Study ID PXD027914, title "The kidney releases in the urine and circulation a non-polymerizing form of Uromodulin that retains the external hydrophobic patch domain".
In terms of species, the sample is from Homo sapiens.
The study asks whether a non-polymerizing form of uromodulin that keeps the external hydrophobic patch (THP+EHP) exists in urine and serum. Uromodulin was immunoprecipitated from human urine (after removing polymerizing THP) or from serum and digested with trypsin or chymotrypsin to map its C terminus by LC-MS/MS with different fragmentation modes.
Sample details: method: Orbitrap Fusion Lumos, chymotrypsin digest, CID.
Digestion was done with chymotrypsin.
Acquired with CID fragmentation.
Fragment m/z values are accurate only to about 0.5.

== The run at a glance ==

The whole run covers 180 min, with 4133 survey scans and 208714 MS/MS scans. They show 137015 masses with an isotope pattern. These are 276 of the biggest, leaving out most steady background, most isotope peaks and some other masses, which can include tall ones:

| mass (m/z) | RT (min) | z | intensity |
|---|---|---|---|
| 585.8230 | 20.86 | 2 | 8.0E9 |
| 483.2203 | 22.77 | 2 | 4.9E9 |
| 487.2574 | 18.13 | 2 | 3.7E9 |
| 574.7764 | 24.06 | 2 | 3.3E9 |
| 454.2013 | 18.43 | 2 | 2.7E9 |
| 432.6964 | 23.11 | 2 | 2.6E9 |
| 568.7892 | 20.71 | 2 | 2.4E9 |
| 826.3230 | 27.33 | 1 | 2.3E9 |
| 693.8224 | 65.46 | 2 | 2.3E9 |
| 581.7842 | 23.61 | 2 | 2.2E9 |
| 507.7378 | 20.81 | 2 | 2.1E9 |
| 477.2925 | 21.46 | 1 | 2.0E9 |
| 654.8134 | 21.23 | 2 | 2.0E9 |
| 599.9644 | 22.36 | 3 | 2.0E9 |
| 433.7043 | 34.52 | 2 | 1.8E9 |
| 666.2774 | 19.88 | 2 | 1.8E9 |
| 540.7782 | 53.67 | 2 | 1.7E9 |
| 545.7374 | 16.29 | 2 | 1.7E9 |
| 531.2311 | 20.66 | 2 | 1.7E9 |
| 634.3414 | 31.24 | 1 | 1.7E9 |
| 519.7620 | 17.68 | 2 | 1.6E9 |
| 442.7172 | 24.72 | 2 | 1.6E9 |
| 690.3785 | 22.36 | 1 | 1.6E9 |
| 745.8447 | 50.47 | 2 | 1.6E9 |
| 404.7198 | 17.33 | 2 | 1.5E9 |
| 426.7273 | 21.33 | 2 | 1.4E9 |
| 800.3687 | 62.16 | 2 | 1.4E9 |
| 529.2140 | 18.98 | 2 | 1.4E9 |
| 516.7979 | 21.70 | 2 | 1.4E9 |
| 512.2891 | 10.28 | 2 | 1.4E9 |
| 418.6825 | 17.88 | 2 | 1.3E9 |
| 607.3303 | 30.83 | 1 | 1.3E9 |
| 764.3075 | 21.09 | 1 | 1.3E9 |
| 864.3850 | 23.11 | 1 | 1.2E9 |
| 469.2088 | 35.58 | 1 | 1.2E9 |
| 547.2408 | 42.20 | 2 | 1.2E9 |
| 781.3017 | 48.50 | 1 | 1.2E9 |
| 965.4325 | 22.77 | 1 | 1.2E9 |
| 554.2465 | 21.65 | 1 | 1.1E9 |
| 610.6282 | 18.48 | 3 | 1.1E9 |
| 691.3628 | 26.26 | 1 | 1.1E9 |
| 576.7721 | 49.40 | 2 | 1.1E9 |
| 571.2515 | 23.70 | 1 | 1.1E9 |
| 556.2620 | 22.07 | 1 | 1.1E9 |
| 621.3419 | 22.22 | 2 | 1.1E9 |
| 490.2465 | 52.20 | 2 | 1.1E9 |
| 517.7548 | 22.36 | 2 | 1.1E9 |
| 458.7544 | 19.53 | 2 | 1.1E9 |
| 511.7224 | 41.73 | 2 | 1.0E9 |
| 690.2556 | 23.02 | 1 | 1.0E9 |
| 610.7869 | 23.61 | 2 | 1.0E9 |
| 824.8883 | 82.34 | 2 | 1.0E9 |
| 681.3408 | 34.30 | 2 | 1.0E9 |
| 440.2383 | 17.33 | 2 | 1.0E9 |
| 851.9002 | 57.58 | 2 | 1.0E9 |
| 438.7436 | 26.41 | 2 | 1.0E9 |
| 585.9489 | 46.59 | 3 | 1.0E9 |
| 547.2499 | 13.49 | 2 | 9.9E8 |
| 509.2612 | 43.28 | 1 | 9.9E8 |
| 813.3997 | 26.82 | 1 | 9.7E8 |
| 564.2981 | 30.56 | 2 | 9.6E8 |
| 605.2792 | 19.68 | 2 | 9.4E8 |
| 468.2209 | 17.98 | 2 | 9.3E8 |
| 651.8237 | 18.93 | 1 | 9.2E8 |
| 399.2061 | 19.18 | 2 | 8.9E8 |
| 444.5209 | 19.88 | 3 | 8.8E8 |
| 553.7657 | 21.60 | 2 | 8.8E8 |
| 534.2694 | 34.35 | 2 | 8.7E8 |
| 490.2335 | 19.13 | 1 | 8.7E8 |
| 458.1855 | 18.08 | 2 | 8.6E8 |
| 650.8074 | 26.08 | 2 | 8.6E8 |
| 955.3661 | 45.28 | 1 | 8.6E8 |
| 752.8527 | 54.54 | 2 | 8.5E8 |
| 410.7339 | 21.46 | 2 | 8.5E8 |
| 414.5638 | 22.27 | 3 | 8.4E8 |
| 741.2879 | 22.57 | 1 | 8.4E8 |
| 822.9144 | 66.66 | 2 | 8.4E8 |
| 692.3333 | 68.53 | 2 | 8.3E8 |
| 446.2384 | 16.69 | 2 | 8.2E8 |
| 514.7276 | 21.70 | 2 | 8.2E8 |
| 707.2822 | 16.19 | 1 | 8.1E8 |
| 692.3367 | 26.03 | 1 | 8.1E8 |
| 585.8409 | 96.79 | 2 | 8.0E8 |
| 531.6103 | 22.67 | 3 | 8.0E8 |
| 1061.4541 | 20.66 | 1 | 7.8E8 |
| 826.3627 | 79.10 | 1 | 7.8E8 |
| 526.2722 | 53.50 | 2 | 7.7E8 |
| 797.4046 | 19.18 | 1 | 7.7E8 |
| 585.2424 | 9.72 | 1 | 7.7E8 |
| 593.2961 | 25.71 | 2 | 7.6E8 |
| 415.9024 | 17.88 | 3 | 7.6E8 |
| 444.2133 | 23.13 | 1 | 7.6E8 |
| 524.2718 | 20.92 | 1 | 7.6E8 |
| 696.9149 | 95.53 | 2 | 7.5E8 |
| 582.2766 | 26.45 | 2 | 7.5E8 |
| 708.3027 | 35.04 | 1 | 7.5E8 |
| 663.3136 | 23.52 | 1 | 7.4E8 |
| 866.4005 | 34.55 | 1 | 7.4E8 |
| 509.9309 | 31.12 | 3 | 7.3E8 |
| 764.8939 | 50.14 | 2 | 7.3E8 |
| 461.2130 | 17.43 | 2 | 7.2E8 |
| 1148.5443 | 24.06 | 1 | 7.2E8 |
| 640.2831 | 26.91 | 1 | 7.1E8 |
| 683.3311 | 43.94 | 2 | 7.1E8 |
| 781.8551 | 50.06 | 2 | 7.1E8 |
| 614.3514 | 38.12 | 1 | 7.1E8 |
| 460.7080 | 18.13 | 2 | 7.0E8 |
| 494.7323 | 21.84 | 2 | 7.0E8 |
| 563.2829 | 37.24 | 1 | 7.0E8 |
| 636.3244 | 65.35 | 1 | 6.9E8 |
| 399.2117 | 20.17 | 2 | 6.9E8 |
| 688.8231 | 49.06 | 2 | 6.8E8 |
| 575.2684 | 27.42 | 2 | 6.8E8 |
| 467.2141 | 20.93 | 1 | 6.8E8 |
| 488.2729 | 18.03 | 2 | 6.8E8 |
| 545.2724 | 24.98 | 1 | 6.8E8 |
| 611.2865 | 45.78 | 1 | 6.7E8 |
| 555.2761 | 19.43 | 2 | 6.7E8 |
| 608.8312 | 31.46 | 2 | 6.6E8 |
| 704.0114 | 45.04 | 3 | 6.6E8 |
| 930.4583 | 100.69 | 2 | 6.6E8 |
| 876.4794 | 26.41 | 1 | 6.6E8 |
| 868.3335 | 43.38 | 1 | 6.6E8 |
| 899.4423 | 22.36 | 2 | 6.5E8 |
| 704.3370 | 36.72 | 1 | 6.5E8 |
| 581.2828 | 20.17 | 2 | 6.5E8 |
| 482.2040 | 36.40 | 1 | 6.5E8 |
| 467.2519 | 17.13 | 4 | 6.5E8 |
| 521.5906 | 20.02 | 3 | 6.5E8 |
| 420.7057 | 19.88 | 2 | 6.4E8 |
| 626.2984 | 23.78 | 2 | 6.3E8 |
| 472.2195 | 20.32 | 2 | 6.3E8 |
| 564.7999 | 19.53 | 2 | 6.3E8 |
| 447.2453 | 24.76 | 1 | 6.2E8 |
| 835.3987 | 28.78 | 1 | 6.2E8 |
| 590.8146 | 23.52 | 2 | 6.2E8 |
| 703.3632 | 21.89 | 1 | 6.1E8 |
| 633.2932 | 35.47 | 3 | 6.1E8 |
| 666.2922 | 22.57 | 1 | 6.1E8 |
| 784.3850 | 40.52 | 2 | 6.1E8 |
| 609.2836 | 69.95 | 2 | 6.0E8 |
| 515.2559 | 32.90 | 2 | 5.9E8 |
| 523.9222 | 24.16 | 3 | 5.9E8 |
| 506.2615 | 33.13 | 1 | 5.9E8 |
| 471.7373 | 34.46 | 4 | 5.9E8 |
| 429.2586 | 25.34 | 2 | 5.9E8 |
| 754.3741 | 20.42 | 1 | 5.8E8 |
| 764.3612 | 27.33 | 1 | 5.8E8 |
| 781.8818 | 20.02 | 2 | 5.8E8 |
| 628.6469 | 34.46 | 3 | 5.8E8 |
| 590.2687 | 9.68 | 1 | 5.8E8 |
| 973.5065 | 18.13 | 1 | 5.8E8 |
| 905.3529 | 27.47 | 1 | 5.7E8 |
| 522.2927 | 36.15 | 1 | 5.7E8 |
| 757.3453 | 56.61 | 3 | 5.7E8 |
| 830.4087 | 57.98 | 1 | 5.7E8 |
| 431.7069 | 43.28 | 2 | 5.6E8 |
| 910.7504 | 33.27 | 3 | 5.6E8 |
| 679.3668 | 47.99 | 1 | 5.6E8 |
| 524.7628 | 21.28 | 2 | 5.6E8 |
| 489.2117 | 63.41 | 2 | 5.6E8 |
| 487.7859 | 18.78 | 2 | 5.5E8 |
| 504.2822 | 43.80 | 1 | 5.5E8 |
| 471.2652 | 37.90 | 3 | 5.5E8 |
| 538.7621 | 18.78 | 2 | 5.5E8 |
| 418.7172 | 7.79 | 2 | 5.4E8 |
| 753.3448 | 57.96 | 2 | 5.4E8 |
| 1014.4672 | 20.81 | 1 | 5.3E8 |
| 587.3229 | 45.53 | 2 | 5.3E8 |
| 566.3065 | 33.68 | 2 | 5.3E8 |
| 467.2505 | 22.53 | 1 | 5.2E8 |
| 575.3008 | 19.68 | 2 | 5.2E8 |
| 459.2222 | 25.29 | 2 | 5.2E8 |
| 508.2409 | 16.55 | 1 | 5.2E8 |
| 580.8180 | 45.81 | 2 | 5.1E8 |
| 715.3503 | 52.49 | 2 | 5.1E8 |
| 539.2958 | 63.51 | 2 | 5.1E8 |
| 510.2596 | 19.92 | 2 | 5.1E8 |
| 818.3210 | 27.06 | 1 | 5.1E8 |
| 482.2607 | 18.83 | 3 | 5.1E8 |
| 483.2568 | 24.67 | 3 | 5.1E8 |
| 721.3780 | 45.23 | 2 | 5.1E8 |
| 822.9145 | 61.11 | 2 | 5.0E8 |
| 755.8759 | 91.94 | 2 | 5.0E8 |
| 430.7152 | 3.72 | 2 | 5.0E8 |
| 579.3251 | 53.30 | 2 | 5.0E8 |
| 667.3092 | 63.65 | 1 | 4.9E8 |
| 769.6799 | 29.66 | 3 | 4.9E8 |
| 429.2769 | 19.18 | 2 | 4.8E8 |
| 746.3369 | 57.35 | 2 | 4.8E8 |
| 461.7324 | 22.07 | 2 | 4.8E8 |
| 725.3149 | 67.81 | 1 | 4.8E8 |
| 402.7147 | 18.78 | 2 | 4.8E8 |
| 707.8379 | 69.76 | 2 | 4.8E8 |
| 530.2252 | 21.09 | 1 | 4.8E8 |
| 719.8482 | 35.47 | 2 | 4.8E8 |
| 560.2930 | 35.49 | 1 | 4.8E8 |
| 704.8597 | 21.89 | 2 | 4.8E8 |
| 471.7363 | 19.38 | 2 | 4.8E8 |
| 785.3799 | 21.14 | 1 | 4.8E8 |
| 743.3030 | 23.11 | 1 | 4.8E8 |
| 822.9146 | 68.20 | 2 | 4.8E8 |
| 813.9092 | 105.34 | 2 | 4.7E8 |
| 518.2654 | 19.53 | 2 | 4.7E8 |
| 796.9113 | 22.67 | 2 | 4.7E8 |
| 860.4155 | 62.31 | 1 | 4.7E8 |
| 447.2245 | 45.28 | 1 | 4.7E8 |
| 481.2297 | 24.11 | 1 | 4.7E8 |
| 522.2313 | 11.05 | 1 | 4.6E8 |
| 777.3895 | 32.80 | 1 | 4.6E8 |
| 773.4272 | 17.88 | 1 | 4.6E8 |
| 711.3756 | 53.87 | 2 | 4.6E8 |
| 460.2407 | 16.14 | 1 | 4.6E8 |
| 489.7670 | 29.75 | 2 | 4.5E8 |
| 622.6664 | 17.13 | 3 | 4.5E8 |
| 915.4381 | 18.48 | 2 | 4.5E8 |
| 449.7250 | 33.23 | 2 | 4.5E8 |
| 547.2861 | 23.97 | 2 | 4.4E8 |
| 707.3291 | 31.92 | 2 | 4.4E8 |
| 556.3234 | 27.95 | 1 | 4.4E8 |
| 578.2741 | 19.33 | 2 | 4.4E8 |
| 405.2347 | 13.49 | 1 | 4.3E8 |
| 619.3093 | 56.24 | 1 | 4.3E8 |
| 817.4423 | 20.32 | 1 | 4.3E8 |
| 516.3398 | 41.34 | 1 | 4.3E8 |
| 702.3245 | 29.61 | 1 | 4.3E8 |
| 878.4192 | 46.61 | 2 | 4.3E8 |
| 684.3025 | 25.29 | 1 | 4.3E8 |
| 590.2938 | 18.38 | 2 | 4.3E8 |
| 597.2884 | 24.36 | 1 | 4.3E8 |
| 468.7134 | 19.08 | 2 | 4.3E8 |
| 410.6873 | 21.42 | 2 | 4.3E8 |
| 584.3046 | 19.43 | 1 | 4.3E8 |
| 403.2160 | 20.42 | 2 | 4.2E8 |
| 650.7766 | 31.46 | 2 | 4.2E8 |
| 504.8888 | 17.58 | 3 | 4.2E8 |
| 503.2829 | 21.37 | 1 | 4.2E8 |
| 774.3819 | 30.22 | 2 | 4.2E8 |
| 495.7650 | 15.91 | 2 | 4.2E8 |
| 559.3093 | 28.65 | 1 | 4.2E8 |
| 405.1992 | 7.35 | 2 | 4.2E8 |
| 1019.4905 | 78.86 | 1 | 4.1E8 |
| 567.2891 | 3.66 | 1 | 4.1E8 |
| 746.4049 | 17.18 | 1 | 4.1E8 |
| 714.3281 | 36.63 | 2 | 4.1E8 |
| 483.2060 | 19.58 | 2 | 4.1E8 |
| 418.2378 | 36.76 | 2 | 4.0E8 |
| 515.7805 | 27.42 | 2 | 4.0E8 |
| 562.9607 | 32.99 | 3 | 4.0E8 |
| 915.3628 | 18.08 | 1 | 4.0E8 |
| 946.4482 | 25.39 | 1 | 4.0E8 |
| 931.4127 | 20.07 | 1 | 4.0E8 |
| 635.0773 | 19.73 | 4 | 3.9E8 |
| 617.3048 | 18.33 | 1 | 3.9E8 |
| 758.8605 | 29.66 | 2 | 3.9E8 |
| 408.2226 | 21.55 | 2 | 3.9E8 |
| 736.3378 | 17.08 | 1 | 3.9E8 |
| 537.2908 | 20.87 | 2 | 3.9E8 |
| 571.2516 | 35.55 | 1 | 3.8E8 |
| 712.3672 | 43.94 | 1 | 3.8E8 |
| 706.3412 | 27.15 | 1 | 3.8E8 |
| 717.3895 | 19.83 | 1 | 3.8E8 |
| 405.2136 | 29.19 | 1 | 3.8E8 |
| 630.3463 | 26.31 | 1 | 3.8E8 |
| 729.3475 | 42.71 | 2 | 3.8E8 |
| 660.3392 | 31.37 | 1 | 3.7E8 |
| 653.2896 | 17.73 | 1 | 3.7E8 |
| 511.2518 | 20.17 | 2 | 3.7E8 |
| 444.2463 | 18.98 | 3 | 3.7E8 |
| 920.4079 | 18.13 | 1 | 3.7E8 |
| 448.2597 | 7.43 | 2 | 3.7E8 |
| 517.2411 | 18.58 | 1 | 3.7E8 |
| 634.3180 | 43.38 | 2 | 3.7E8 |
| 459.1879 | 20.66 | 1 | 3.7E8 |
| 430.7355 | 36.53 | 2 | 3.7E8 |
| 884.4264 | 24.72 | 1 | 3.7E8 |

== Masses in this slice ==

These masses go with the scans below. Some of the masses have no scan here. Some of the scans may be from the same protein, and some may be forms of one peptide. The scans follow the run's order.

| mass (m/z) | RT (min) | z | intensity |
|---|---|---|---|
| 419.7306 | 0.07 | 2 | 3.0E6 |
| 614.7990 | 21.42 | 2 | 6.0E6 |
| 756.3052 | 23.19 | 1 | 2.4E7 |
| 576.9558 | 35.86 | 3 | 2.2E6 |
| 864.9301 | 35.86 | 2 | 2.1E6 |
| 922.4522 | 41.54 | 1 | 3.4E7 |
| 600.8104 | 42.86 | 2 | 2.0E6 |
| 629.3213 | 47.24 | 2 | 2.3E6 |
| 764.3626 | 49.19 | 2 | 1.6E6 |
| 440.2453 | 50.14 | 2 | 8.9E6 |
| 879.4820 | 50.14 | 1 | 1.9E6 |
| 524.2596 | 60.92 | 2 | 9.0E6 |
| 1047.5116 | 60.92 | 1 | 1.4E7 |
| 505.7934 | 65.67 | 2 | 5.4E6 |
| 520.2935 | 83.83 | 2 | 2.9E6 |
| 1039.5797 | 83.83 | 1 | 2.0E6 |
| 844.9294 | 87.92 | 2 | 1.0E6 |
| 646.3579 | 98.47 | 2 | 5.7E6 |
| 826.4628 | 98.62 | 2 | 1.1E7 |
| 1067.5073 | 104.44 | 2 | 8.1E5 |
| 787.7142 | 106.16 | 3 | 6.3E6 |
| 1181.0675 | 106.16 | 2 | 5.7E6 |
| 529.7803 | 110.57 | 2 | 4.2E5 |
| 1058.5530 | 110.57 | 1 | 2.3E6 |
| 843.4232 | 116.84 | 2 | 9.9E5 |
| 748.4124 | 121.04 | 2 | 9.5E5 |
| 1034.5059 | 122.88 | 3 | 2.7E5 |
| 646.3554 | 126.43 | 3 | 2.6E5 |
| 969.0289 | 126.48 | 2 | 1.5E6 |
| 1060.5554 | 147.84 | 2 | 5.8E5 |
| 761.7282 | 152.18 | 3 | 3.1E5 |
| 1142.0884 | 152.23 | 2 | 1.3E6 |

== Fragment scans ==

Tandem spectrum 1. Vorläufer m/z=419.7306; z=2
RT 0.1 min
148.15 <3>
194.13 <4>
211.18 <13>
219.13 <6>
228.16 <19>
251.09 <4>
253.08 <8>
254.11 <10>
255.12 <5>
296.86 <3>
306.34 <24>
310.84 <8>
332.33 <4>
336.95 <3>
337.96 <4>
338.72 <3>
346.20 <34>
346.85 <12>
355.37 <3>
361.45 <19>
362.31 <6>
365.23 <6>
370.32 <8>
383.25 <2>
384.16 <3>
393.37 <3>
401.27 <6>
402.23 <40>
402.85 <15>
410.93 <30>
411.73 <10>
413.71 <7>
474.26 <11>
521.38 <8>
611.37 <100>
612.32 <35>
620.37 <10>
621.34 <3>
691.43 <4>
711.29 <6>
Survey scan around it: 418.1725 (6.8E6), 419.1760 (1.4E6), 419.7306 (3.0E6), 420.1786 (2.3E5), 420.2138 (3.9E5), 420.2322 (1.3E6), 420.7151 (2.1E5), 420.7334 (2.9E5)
Ion assignments: 148.15: y1 +E | 219.13: y2 +A | 474.26: y4 +RV | 611.37: y5 +H | 306.34: y5²⁺ | 370.32: y6²⁺ +Q | 228.16: b2 +VQ | 365.23: b3 +H | 521.38: b4 +R | 620.37: b5 +V | 691.43: b6 +A | 346.20: b6²⁺ | 361.45: y6-H2O²⁺ | 211.18: b2-NH3 | 410.93: p-H2O²⁺ | 612.32: y5 isotope | 621.34: b5 isotope
Best hit: VQHRVAE (secure)

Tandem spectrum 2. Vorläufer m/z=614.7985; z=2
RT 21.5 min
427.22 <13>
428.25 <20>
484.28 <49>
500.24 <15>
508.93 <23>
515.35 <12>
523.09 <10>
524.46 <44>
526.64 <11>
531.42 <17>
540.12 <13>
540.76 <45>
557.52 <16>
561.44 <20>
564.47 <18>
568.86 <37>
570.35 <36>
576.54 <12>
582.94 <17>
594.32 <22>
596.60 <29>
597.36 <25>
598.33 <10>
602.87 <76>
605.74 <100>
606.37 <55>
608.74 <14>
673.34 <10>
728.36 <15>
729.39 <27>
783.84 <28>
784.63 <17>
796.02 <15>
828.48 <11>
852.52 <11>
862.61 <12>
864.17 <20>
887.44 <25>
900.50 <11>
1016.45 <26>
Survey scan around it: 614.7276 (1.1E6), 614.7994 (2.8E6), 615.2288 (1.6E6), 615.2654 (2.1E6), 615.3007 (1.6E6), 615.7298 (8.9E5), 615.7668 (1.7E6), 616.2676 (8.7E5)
Ion assignments: 729.39: y6 | 887.44: y8 +GT | 1016.45: y9 +E | 508.93: y9²⁺ | 500.24: b5 | 557.52: b6 +G | 900.50: b9 +KSQ | 524.46: b10²⁺ +M[Oxidation] | 605.74: p-H2O²⁺
Best hit: VLEGTGKSQM[Oxidation]Y (secure)

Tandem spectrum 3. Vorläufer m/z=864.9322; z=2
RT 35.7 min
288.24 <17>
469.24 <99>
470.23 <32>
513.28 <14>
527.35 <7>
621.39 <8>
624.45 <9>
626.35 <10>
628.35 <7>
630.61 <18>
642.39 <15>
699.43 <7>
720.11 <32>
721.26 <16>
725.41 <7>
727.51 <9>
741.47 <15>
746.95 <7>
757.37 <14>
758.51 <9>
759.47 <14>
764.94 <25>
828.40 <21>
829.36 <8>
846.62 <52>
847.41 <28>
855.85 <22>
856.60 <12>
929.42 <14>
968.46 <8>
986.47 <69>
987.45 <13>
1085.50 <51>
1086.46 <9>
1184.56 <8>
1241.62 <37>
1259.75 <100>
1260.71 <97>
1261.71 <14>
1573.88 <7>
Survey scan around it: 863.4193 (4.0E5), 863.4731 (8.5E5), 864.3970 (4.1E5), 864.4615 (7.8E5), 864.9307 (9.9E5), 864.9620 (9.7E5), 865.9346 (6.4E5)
Ion assignments: 513.28: y4 | 628.35: y5 +D | 757.37: y6 +E | 828.40: y7 +A | 929.42: y8 +T | 986.47: y9 +G | 1085.50: y10 +V | 1184.56: y11 +V | 1241.62: y12 +G | 621.39: y12²⁺ | 764.94: y15²⁺ +SSI | 288.24: b3 +SIS | 1573.88: b16 | 968.46: y9-H2O | 527.35: b6-H2O | 626.35: b7-H2O | 725.41: b8-H2O | 855.85: p-H2O²⁺ | 758.51: y6 isotope | 829.36: y7 isotope | 987.45: y9 isotope | 1086.46: y10 isotope
Best hit: SISSIGVVGTAEDNRSH (secure)

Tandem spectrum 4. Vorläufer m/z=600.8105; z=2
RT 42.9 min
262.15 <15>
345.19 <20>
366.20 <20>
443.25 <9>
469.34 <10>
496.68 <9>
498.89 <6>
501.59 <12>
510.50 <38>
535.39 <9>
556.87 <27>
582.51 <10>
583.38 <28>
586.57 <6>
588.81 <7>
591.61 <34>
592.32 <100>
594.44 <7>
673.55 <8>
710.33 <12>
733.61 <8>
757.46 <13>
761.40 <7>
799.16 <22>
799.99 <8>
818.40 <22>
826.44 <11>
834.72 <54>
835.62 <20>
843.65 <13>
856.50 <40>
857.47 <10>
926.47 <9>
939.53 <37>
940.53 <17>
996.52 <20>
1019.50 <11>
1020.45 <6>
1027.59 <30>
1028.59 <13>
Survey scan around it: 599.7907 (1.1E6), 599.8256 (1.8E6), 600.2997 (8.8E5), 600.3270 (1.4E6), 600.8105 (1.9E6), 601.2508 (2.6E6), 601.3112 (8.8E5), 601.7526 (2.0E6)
Ion assignments: 262.15: y2 +GW | 469.34: b4 | 583.38: b5 +N | 826.44: b7 +DQ | 939.53: b8 +L | 996.52: b9 +G | 498.89: b9²⁺ | 535.39: y9-H2O²⁺ | 591.61: p-H2O²⁺ | 940.53: b8 isotope
Best hit: IRAQNDQLGW (secure)

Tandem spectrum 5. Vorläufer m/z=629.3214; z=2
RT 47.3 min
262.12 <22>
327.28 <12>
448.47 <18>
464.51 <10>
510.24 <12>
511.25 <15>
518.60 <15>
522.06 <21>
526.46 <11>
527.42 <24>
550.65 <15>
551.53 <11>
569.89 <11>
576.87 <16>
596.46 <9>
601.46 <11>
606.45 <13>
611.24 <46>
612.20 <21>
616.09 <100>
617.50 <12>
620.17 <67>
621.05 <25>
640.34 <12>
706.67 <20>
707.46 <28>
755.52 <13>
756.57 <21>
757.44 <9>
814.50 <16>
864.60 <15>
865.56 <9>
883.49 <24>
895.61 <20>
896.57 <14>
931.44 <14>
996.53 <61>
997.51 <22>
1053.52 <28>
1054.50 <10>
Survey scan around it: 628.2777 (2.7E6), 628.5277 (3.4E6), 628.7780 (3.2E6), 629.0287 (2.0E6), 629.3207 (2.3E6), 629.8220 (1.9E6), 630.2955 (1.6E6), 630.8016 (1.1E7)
Compared with scan 4, the neutral mass is about 57.02 Da heavier. The peaks in common include that scan's y2. Shifted by that mass: scan 4's b4 to 526.46 (b5 here), b5 to 640.34 (b6 here), b7 to 883.49 (b8 here), b8 to 996.53 (b9 here), b9 to 1053.52 (b10 here).
Ion assignments: 262.12: y2 +GW | 931.44: y8 | 327.28: b3 +GIR | 526.46: b5 +AQ | 640.34: b6 +N | 755.52: b7 +D | 883.49: b8 +Q | 996.53: b9 +L | 1053.52: b10 +G | 527.42: b10²⁺ | 620.17: p-H2O²⁺ | 997.51: b9 isotope | 1054.50: b10 isotope
Best hit: GIRAQNDQLGW (secure)

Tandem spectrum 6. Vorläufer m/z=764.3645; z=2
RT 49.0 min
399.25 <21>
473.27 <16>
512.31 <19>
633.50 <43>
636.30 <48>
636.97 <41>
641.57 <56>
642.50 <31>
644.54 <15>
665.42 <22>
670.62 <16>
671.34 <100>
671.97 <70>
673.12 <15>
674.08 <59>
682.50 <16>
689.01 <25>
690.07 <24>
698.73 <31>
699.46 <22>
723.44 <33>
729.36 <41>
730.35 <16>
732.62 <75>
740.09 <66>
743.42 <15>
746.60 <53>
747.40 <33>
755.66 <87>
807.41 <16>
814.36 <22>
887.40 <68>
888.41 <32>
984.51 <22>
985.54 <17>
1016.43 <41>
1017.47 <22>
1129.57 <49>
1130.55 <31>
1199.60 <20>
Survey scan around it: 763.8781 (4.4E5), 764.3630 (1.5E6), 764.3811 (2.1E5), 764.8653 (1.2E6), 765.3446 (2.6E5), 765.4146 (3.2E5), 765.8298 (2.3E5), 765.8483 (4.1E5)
Relative to scan 2, the neutral mass is about 299.13 Da heavier. Shared peaks include that scan's y6, y8 and y9. Moved by the same mass, divided by the ion's charge: scan 2's b9 to 1199.60 (b12 here), b10²⁺ to 674.08 (b13²⁺ here).
Ion assignments: 729.36: y6 | 887.40: y8 +GT | 1016.43: y9 +E | 1129.57: y10 +L | 399.25: b4 | 512.31: b5 +L | 984.51: b10 | 1199.60: b12 +SQ | 674.08: b13²⁺ +M[Oxidation] | 755.66: p-H2O²⁺ | 730.35: y6 isotope | 888.41: y8 isotope | 985.54: b10 isotope | 1017.47: y9 isotope | 1130.55: y10 isotope
Best hit: MPAVLEGTGKSQM[Oxidation]Y (secure)

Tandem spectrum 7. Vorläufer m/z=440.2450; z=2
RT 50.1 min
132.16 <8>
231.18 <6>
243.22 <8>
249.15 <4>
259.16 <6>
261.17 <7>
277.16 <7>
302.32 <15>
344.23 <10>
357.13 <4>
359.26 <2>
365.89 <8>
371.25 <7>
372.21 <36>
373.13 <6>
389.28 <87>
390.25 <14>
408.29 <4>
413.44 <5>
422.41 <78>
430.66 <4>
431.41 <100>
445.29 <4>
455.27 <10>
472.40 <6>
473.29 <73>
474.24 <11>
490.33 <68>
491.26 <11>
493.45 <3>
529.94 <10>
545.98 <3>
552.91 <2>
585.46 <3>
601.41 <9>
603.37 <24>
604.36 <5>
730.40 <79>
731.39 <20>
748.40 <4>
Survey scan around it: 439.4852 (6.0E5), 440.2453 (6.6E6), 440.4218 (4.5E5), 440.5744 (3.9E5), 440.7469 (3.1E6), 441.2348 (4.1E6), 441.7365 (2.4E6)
Ion assignments: 132.16: y1 +L | 261.17: y2 +E | 389.28: y3 +K | 490.33: y4 +T | 603.37: y5 +L | 302.32: y5²⁺ | 277.16: b2 +EF | 390.25: b3 +L | 748.40: b6 +TKE | 243.22: y2-H2O | 371.25: y3-H2O | 472.40: y4-H2O | 585.46: y5-H2O | 259.16: b2-H2O | 372.21: b3-H2O | 601.41: b5-H2O | 730.40: b6-H2O | 365.89: b6-H2O²⁺ | 249.15: a2 | 473.29: b4-H2O or y4-NH3 | 431.41: p-H2O²⁺ | 373.13: b3-H2O isotope | 604.36: y5 isotope
Best hit: EFLTKEL (secure)

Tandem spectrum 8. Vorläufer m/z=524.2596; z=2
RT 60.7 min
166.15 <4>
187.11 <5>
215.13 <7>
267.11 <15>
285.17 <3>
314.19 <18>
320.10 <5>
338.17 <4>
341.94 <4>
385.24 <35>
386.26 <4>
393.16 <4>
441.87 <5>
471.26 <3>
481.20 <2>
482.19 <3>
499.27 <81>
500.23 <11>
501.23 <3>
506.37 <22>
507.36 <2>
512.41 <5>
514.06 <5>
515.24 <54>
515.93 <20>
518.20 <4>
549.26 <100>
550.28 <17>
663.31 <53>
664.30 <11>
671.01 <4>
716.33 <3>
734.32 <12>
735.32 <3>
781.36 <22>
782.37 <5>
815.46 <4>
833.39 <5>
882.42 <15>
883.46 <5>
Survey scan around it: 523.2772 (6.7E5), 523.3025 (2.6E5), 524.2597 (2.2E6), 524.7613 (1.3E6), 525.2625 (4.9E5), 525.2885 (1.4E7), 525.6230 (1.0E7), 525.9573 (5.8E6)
Ion assignments: 166.15: y1 +F | 267.11: y2 +T | 549.26: y5 +PGQ | 663.31: y6 +N | 734.32: y7 +A | 833.39: y8 +V | 215.13: b2 +DV | 314.19: b3 +V | 385.24: b4 +A | 499.27: b5 +N | 781.36: b8 +PGQ | 882.42: b9 +T | 716.33: y7-H2O | 815.46: y8-H2O | 481.20: b5-H2O | 482.19: b5-NH3 | 187.11: a2 | 471.26: a5 | 515.24: p-H2O²⁺ | 386.26: b4 isotope | 500.23: b5 isotope | 550.28: y5 isotope | 664.30: y6 isotope | 735.32: y7 isotope | 782.37: b8 isotope | 883.46: b9 isotope
Best hit: DVVANPGQTF (secure)

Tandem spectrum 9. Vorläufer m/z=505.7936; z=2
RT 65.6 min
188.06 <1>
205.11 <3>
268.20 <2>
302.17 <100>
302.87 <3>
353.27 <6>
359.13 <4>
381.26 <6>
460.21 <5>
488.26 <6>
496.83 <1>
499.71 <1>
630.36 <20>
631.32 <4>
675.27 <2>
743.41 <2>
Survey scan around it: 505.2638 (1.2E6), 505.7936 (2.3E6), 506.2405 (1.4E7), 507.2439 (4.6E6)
Ion assignments: 630.36: y5 | 743.41: y6 +L | 268.20: b3 +GPL | 381.26: b4 +L | 460.21: b5-H2O | 353.27: a4 | 631.32: y5 isotope
Best hit: GPLLPNRPF (favoured)

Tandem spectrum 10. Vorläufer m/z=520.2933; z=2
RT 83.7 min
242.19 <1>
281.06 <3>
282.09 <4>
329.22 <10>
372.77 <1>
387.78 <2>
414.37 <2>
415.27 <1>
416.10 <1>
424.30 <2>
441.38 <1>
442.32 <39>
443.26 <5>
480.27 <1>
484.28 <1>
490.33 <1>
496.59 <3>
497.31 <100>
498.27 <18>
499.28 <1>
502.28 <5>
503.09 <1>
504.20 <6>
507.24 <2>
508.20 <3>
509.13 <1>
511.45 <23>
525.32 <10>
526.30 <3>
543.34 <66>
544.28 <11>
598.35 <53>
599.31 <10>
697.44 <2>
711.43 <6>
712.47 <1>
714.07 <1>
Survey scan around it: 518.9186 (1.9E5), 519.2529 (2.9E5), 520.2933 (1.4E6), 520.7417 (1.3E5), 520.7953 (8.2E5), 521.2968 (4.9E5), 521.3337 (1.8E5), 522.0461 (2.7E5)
Ion assignments: 497.31: y6 | 598.35: y7 +T | 711.43: y8 +L | 329.22: b3 +SIQ | 442.32: b4 +L | 543.34: b5 +T | 697.44: b7 +PG | 424.30: b4-H2O | 525.32: b5-H2O | 414.37: a4 | 511.45: p-H2O²⁺ | 443.26: b4 isotope | 498.27: y6 isotope | 544.28: b5 isotope | 599.31: y7 isotope | 712.47: y8 isotope
Best hit: SIQLTPGGGPL (probable)

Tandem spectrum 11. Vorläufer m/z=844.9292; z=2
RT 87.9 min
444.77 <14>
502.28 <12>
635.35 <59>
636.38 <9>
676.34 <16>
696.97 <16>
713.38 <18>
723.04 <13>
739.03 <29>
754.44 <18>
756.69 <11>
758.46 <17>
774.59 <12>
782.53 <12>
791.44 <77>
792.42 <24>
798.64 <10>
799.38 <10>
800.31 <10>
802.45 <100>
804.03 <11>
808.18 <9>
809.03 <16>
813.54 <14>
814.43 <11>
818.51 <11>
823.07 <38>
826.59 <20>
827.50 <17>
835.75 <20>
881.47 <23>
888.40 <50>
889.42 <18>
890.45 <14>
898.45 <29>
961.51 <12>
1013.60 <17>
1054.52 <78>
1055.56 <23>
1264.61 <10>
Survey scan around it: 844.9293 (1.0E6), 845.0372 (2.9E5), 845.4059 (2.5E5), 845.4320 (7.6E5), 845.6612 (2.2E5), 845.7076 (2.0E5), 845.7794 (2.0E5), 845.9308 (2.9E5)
Ion assignments: 635.35: y5 | 791.44: y6 +R | 890.45: y7 +V | 961.51: y8 +A | 799.38: b7 | 898.45: b8 +V | 1054.52: b9 +R | 1264.61: b11 +PL | 696.97: b12²⁺ +Q | 754.44: b13²⁺ +D | 881.47: b8-NH3 | 636.38: y5 isotope | 792.42: y6 isotope | 1055.56: b9 isotope
Best hit: LEELNEAVRPLQDY (secure)

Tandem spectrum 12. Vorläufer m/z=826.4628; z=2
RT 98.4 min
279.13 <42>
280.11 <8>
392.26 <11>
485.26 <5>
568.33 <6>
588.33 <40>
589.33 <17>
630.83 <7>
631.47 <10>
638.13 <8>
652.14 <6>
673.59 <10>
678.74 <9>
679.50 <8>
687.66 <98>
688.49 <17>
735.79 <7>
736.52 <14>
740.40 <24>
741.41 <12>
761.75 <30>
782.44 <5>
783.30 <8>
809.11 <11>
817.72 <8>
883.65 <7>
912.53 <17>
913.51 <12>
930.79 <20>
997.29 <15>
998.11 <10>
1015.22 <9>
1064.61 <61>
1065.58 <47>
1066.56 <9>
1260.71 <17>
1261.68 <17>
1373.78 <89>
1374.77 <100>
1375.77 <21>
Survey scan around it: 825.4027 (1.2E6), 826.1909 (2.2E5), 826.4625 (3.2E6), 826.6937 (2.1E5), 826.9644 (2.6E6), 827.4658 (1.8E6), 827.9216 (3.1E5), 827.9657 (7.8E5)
Ion assignments: 279.13: y2 +PY | 392.26: y3 +L | 588.33: y5 +PV | 912.53: y8 +PNL | 568.33: b6 | 740.40: b8 +GD | 1064.61: b11 +PNL | 1260.71: b13 +PV | 630.83: b13²⁺ | 1373.78: b14 +L | 687.66: b14²⁺ | 589.33: y5 isotope | 741.41: b8 isotope | 913.51: y8 isotope | 1065.58: b11 isotope
Best hit: RVAVAAGDPNLPVLPY (probable)

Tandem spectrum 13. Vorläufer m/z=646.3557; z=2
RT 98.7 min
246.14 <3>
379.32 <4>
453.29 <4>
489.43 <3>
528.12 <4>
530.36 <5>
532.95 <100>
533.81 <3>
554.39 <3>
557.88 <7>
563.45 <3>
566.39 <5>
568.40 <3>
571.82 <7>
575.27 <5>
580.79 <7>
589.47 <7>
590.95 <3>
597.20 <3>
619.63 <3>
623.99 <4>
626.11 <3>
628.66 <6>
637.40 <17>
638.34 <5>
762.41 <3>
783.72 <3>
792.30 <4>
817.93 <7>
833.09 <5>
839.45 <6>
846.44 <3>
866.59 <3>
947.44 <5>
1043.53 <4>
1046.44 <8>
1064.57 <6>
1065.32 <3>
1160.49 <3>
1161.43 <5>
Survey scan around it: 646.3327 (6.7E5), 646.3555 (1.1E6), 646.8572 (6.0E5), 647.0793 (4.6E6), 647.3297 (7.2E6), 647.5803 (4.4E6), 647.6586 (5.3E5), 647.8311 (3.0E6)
Ion assignments: 566.39: y5 | 1064.57: y10 | 532.95: y10²⁺ | 589.47: y11²⁺ +L | 568.40: b6 | 1046.44: y10-H2O | 637.40: p-H2O²⁺
Best hit: GGLPQN[Deamidated]ASLIAHL (probable); GGLPQ[Deamidated]NASLIAHL (outside chance)

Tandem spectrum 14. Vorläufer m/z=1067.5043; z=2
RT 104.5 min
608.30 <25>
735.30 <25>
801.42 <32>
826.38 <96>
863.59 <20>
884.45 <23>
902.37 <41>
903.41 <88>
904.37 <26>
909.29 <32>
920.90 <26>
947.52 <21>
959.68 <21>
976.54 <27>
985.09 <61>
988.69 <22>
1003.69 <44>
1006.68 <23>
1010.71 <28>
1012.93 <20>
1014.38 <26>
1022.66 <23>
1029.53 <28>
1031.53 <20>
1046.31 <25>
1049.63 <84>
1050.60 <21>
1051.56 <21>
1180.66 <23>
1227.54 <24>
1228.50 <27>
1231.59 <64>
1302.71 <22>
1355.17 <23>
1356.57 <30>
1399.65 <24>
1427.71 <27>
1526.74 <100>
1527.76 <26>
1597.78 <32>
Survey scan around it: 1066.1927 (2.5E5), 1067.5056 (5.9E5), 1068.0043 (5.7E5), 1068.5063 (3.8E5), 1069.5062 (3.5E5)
Ion assignments: 608.30: y5 | 1231.59: y11 | 1302.71: y12 +A | 1399.65: y13 +P | 735.30: b6 | 903.41: b8 +PA | 1227.54: b11 +PQV | 1356.57: b12 +E | 1427.71: b13 +A | 1526.74: b14 +V | 1597.78: b15 +A | 863.59: b16²⁺ +Q | 920.90: b17²⁺ +D | 985.09: b18²⁺ +Q | 904.37: b8 isotope | 1527.76: b14 isotope
Best hit: AQHPDWPAPQVEAVAQDQF (secure)

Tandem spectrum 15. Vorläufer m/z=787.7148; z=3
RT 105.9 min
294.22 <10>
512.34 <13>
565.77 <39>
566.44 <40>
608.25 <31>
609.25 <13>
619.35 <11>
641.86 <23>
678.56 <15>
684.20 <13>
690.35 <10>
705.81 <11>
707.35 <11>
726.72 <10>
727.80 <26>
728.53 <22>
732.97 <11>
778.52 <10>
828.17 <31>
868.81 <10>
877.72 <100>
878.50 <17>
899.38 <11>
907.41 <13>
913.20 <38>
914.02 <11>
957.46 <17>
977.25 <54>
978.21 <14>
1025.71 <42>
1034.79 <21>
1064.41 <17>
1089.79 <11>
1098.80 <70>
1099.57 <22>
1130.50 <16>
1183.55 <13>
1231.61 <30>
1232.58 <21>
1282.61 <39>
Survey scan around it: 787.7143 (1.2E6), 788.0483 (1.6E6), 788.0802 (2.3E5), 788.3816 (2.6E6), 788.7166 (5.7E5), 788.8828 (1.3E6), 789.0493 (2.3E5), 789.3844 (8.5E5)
Relative to scan 14, this peptide measures about 227.13 Da heavier. Shared peaks include scan 14's y5 and y11. Shifted by that mass, divided by the ion's charge: that scan's b8 to 1130.50 (b10 here), b16²⁺ to 977.25 (b18²⁺ here), b17²⁺ to 1034.79 (b19²⁺ here), b18²⁺ to 1098.80 (b20²⁺ here).
Ion assignments: 294.22: y2 +QF | 608.25: y5 +AQD | 707.35: y6 +V | 778.52: y7 +A | 907.41: y8 +E | 1231.61: y11 +PQV | 1130.50: b10 | 565.77: b10²⁺ | 678.56: b12²⁺ +PQ | 727.80: b13²⁺ +V | 828.17: b15²⁺ +EA | 877.72: b16²⁺ +V | 913.20: b17²⁺ +A | 977.25: b18²⁺ +Q | 1034.79: b19²⁺ +D | 1098.80: b20²⁺ +Q | 690.35: y6-NH3 | 1025.71: b19-H2O²⁺ | 1089.79: b20-H2O²⁺ | 609.25: y5 isotope | 1232.58: y11 isotope
Best hit: VQAQHPDWPAPQVEAVAQDQF (secure)

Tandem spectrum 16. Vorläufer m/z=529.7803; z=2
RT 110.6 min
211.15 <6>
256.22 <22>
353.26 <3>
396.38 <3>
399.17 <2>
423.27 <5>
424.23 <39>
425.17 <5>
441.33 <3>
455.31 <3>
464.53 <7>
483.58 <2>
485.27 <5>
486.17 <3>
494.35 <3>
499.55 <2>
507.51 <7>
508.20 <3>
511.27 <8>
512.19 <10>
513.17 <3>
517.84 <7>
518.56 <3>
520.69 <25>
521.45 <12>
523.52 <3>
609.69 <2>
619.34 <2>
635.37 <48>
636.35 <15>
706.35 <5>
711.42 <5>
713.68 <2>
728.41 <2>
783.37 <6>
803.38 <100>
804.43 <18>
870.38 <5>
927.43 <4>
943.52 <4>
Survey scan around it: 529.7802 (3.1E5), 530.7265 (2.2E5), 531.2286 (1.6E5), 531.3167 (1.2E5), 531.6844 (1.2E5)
Ion assignments: 423.27: y4 | 635.37: y6 +PD | 706.35: y7 +A | 803.38: y8 +P | 256.22: b3 +AAI | 353.26: b4 +P | 424.23: b5 +A | 636.35: b7 +PD | 783.37: b8 +F | 870.38: b9 +S | 927.43: b10 +G | 520.69: p-H2O²⁺ | 425.17: b5 isotope | 804.43: y8 isotope
Best hit: AAIPAPDFSGL (secure)

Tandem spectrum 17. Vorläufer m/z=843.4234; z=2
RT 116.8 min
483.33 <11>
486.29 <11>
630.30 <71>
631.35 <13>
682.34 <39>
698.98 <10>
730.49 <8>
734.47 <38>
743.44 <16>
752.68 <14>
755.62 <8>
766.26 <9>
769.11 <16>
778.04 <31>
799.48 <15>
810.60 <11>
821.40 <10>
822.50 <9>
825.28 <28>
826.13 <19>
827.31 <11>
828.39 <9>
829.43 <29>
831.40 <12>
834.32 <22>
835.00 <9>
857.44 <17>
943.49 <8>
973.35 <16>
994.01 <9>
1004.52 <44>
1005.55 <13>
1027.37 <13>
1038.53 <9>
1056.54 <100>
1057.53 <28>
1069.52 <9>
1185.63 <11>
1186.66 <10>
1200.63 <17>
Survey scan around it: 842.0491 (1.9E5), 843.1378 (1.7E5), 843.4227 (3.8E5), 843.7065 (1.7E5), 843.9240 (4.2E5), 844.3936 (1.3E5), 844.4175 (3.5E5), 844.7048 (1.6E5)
Ion assignments: 630.30: y6 | 743.44: y7 +L | 857.44: y9 +GG | 1004.52: y10 +F | 1200.63: y12 +PV | 486.29: b5 | 682.34: b7 +PV | 829.43: b8 +F | 943.49: b10 +GG | 1056.54: b11 +L | 1038.53: b11-H2O | 834.32: p-H2O²⁺ | 631.35: y6 isotope | 1005.55: y10 isotope | 1057.53: b11 isotope
Best hit: TPTGEPVFGGLPQN[Deamidated]ASL (favoured); TPTGEPVFGGLPQ[Deamidated]NASL (outside chance)

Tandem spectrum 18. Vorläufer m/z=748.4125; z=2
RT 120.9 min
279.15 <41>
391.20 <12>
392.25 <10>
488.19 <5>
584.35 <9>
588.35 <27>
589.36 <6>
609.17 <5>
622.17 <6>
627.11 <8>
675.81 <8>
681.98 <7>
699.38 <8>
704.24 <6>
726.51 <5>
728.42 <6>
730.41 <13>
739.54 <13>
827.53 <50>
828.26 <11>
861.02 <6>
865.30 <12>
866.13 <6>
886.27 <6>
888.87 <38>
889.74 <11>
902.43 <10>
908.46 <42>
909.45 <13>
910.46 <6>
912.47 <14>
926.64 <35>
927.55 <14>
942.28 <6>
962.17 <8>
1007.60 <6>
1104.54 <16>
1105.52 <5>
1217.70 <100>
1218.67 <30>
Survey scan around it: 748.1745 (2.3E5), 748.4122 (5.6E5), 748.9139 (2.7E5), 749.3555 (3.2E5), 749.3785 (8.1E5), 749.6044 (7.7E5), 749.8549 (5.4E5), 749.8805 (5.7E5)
Against scan 12, this peptide measures about 156.10 Da lighter. Shared peaks include that scan's y2, y3, y5 and y8. Shifted by that mass: scan 12's b8 to 584.35 (b7 here), b11 to 908.46 (b10 here), b13 to 1104.54 (b12 here), b14 to 1217.70 (b13 here).
Ion assignments: 279.15: y2 +PY | 392.25: y3 +L | 588.35: y5 +PV | 912.47: y8 +PNL | 584.35: b7 | 908.46: b10 +PNL | 1104.54: b12 +PV | 1217.70: b13 +L | 739.54: p-H2O²⁺ | 589.36: y5 isotope | 909.45: b10 isotope | 1105.52: b12 isotope | 1218.67: b13 isotope
Best hit: VAVAAGDPNLPVLPY (probable)

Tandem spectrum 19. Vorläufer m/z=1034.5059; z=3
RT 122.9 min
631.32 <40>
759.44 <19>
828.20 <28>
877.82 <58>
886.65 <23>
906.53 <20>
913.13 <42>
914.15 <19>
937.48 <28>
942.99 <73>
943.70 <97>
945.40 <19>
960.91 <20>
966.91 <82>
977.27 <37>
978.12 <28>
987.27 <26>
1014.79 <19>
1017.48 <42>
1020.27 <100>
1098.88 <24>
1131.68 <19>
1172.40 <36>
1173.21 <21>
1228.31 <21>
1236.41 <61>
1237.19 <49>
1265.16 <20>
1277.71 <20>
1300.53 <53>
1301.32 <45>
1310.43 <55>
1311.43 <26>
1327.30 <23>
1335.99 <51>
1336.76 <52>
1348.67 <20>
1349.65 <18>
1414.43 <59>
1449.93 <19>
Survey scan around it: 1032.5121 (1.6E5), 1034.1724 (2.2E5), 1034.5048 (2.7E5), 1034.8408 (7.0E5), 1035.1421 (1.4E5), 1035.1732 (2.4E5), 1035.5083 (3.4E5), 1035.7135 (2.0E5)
Relative to scan 15, the neutral mass is about 740.37 Da heavier. Shared peaks include that scan's b15²⁺, b16²⁺, b17²⁺, b18²⁺ and b20²⁺. Shifted by that mass: that scan's y5 to 1348.67 (y12 here).
Ion assignments: 631.32: y6 | 759.44: y7 +Q | 906.53: y8 +F | 1277.71: y11 +QDQ | 1348.67: y12 +A | 828.20: b15²⁺ | 877.82: b16²⁺ +V | 913.13: b17²⁺ +A | 977.27: b18²⁺ +Q | 1098.88: b20²⁺ +DQ | 1172.40: b21²⁺ +F | 1236.41: b22²⁺ +Q | 1300.53: b24²⁺ +GA | 1335.99: b25²⁺ +A | 942.99: b26³⁺ +R | 945.40: b8-NH3 | 1349.65: y12 isotope
Best hit: VQAQHPDWPAPQVEAVAQDQFQGAARAW (probable)

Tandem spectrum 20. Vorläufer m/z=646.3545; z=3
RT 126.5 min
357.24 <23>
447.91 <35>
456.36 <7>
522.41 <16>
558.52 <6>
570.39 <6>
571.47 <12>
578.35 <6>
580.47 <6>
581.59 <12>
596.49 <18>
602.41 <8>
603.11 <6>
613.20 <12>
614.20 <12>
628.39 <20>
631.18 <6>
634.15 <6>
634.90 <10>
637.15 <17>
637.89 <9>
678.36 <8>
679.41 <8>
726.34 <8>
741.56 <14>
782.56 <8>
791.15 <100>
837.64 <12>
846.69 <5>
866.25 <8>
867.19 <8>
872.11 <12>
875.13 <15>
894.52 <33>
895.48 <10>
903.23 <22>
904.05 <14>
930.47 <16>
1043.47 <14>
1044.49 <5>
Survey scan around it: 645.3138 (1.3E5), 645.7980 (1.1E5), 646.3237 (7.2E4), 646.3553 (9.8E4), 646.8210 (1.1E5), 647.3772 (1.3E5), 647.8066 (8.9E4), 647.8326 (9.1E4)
Ion assignments: 357.24: y4 | 456.36: y5 +V | 726.34: y7 +NR | 894.52: y9 +PA | 447.91: y9²⁺ | 930.47: b8 | 1043.47: b9 +L | 522.41: b9²⁺ | 741.56: b13²⁺ | 791.15: b14²⁺ +V | 875.13: b16²⁺ +PA | 866.25: b16-H2O²⁺ | 895.48: y9 isotope | 1044.49: b9 isotope
Best hit: PFLELDTNLPANRVPAGL (probable)

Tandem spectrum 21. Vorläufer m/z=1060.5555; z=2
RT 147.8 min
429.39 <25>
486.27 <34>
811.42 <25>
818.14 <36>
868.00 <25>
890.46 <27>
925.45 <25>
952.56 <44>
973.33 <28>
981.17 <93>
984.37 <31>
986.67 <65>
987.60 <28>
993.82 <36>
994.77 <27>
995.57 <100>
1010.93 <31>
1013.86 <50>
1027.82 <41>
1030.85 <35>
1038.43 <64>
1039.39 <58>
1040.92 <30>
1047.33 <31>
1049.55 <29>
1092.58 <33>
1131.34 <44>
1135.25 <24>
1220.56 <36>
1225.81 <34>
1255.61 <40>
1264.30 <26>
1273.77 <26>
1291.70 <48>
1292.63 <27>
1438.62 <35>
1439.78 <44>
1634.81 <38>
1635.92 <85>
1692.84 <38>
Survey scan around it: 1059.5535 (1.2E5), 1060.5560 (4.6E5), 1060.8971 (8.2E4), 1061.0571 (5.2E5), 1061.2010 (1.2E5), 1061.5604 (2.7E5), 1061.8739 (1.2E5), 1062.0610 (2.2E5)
Ion assignments: 1291.70: y13 | 1438.62: y14 +F | 1634.81: y16 +PV | 818.14: y16²⁺ | 486.27: b5 | 1273.77: y13-H2O | 811.42: b8-H2O | 925.45: b10-H2O | 1038.43: b11-H2O | 1292.63: y13 isotope
Best hit: TPTGEPVFGGLPQN[Deamidated]ASLIAHL (uncertain); TPTGEPVFGGLPQ[Deamidated]NASLIAHL (outside chance)

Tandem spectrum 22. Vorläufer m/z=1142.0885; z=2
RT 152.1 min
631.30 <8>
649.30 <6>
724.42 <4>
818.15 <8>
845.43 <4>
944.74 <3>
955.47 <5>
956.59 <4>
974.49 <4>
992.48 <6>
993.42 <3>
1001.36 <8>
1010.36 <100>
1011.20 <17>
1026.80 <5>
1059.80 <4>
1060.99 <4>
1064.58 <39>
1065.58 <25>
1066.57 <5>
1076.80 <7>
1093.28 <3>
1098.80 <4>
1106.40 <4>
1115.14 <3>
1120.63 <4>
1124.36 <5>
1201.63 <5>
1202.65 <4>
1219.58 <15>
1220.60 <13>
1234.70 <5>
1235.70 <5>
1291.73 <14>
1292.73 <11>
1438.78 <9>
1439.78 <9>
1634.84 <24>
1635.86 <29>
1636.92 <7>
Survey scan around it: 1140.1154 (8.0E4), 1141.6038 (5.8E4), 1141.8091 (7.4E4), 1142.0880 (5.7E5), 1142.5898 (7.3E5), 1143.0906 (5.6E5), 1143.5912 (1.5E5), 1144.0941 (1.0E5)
Ion assignments: 724.42: y7 | 1064.58: y10 +PQN[Deamidated] | 1234.70: y12 +GL | 1291.73: y13 +G | 1438.78: y14 +F | 1634.84: y16 +PV | 818.15: y16²⁺ | 1010.36: y20²⁺ | 649.30: b6 | 845.43: b8 +PV | 992.48: b9 +F | 1106.40: b11 +GG | 1219.58: b12 +L | 631.30: b6-H2O | 974.49: b9-H2O | 1201.63: b12-H2O | 993.42: b9 isotope | 1065.58: y10 isotope | 1202.65: b12-H2O isotope | 1220.60: b12 isotope | 1292.73: y13 isotope | 1439.78: y14 isotope | 1635.86: y16 isotope
Best hit: YTPTGEPVFGGLPQN[Deamidated]ASLIAHL (favoured); YTPTGEPVFGGLPQ[Deamidated]NASLIAHL (outside chance)

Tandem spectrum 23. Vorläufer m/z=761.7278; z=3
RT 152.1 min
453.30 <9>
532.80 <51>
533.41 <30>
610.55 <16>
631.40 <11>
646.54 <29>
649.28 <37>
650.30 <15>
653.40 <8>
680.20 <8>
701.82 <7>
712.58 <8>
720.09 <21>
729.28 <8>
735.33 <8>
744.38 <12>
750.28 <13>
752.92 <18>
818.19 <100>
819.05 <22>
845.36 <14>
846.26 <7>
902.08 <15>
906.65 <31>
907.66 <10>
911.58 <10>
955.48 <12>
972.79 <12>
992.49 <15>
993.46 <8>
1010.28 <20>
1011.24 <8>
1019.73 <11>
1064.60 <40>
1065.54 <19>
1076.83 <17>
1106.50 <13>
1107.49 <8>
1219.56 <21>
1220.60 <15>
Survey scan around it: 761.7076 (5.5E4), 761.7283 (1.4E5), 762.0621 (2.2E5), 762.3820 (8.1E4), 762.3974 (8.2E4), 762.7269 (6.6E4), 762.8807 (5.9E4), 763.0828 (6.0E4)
Ion assignments: 453.30: y4 | 653.40: y6 +SL | 1064.60: y10 | 532.80: y10²⁺ | 646.54: y13²⁺ +GGL | 720.09: y14²⁺ +F | 818.19: y16²⁺ +PV | 1010.28: y20²⁺ | 649.28: b6 | 845.36: b8 +PV | 992.49: b9 +F | 1106.50: b11 +GG | 1219.56: b12 +L | 610.55: b12²⁺ | 972.79: b19²⁺ | 1076.83: b21²⁺ +AH | 902.08: y18-H2O²⁺ | 650.30: b6 isotope | 846.26: b8 isotope | 993.46: b9 isotope | 1065.54: y10 isotope | 1107.49: b11 isotope | 1220.60: b12 isotope
Best hit: YTPTGEPVFGGLPQN[Deamidated]ASLIAHL (favoured); YTPTGEPVFGGLPQ[Deamidated]NASLIAHL (outside chance)

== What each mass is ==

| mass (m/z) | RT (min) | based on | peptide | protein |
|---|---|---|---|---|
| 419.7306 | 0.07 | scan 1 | VQHRVAE | HYAL1 |
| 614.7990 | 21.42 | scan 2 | VLEGTGKSQM[Oxidation]Y | HYAL1 |
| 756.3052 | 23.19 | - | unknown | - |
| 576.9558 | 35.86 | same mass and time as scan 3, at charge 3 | SISSIGVVGTAEDNRSH | DDT (or a close relative) |
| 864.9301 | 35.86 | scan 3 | SISSIGVVGTAEDNRSH | DDT (or a close relative) |
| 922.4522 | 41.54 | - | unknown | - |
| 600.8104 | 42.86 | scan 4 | IRAQNDQLGW | HYAL1 |
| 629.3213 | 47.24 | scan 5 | GIRAQNDQLGW | HYAL1 |
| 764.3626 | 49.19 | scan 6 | MPAVLEGTGKSQM[Oxidation]Y | HYAL1 |
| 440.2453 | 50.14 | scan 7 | EFLTKEL | DDT (or a close relative) |
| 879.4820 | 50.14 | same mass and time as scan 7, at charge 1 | EFLTKEL | DDT (or a close relative) |
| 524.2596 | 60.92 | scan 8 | DVVANPGQTF | HYAL1 |
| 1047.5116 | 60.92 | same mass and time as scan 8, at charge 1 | DVVANPGQTF | HYAL1 |
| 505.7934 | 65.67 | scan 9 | GPLLPNRPF (uncertain) | HYAL1, if the peptide is right |
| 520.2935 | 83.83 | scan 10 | SIQLTPGGGPL | HYAL1 |
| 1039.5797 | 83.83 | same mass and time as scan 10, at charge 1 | SIQLTPGGGPL | HYAL1 |
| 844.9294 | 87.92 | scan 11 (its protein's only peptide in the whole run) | LEELNEAVRPLQDY | TXNDC16 (rests on one peptide) |
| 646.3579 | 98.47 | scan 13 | GGLPQN[Deamidated]ASLIAHL (site uncertain) | HYAL1 |
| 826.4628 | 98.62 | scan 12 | RVAVAAGDPNLPVLPY | HYAL1 |
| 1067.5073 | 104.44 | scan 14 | AQHPDWPAPQVEAVAQDQF | HYAL1 |
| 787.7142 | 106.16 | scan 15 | VQAQHPDWPAPQVEAVAQDQF | HYAL1 |
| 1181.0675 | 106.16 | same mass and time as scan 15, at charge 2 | VQAQHPDWPAPQVEAVAQDQF | HYAL1 |
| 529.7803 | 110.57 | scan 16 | AAIPAPDFSGL | HYAL1 |
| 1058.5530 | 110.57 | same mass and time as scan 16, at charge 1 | AAIPAPDFSGL | HYAL1 |
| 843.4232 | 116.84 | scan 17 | TPTGEPVFGGLPQN[Deamidated]ASL (site uncertain) | HYAL1 |
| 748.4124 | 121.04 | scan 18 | VAVAAGDPNLPVLPY | HYAL1 |
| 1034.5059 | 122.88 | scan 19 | VQAQHPDWPAPQVEAVAQDQFQGAARAW | HYAL1 |
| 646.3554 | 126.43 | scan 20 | PFLELDTNLPANRVPAGL | DDT (or a close relative) |
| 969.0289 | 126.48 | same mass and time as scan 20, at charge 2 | PFLELDTNLPANRVPAGL | DDT (or a close relative) |
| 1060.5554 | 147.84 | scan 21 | TPTGEPVFGGLPQN[Deamidated]ASLIAHL (uncertain) | HYAL1, if the peptide is right |
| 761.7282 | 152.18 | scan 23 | YTPTGEPVFGGLPQN[Deamidated]ASLIAHL (site uncertain) | HYAL1 |
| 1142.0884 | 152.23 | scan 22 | YTPTGEPVFGGLPQN[Deamidated]ASLIAHL (site uncertain) | HYAL1 |

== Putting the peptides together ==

- Scans 1, 2, 4, 5, 6, 8, 10, 12, 13, 14, 15, 16, 17, 18, 19, 22 and 23: 16 peptides of Hyaluronidase-1 (HYAL1, Q12794). These scans cover residues 57-66, 85-106, 115-125, 155-182, 224-234, 248-268, 271-286 and 388-398 of its 435 residues. Scans 9 and 21 may belong here too.
- Scans 3, 7 and 20: 3 peptides of D-dopachrome decarboxylase (DDT, P30046). These scans cover residues 2-19, 61-77 and 83-89 of its 118 residues. Each could also come from a close relative.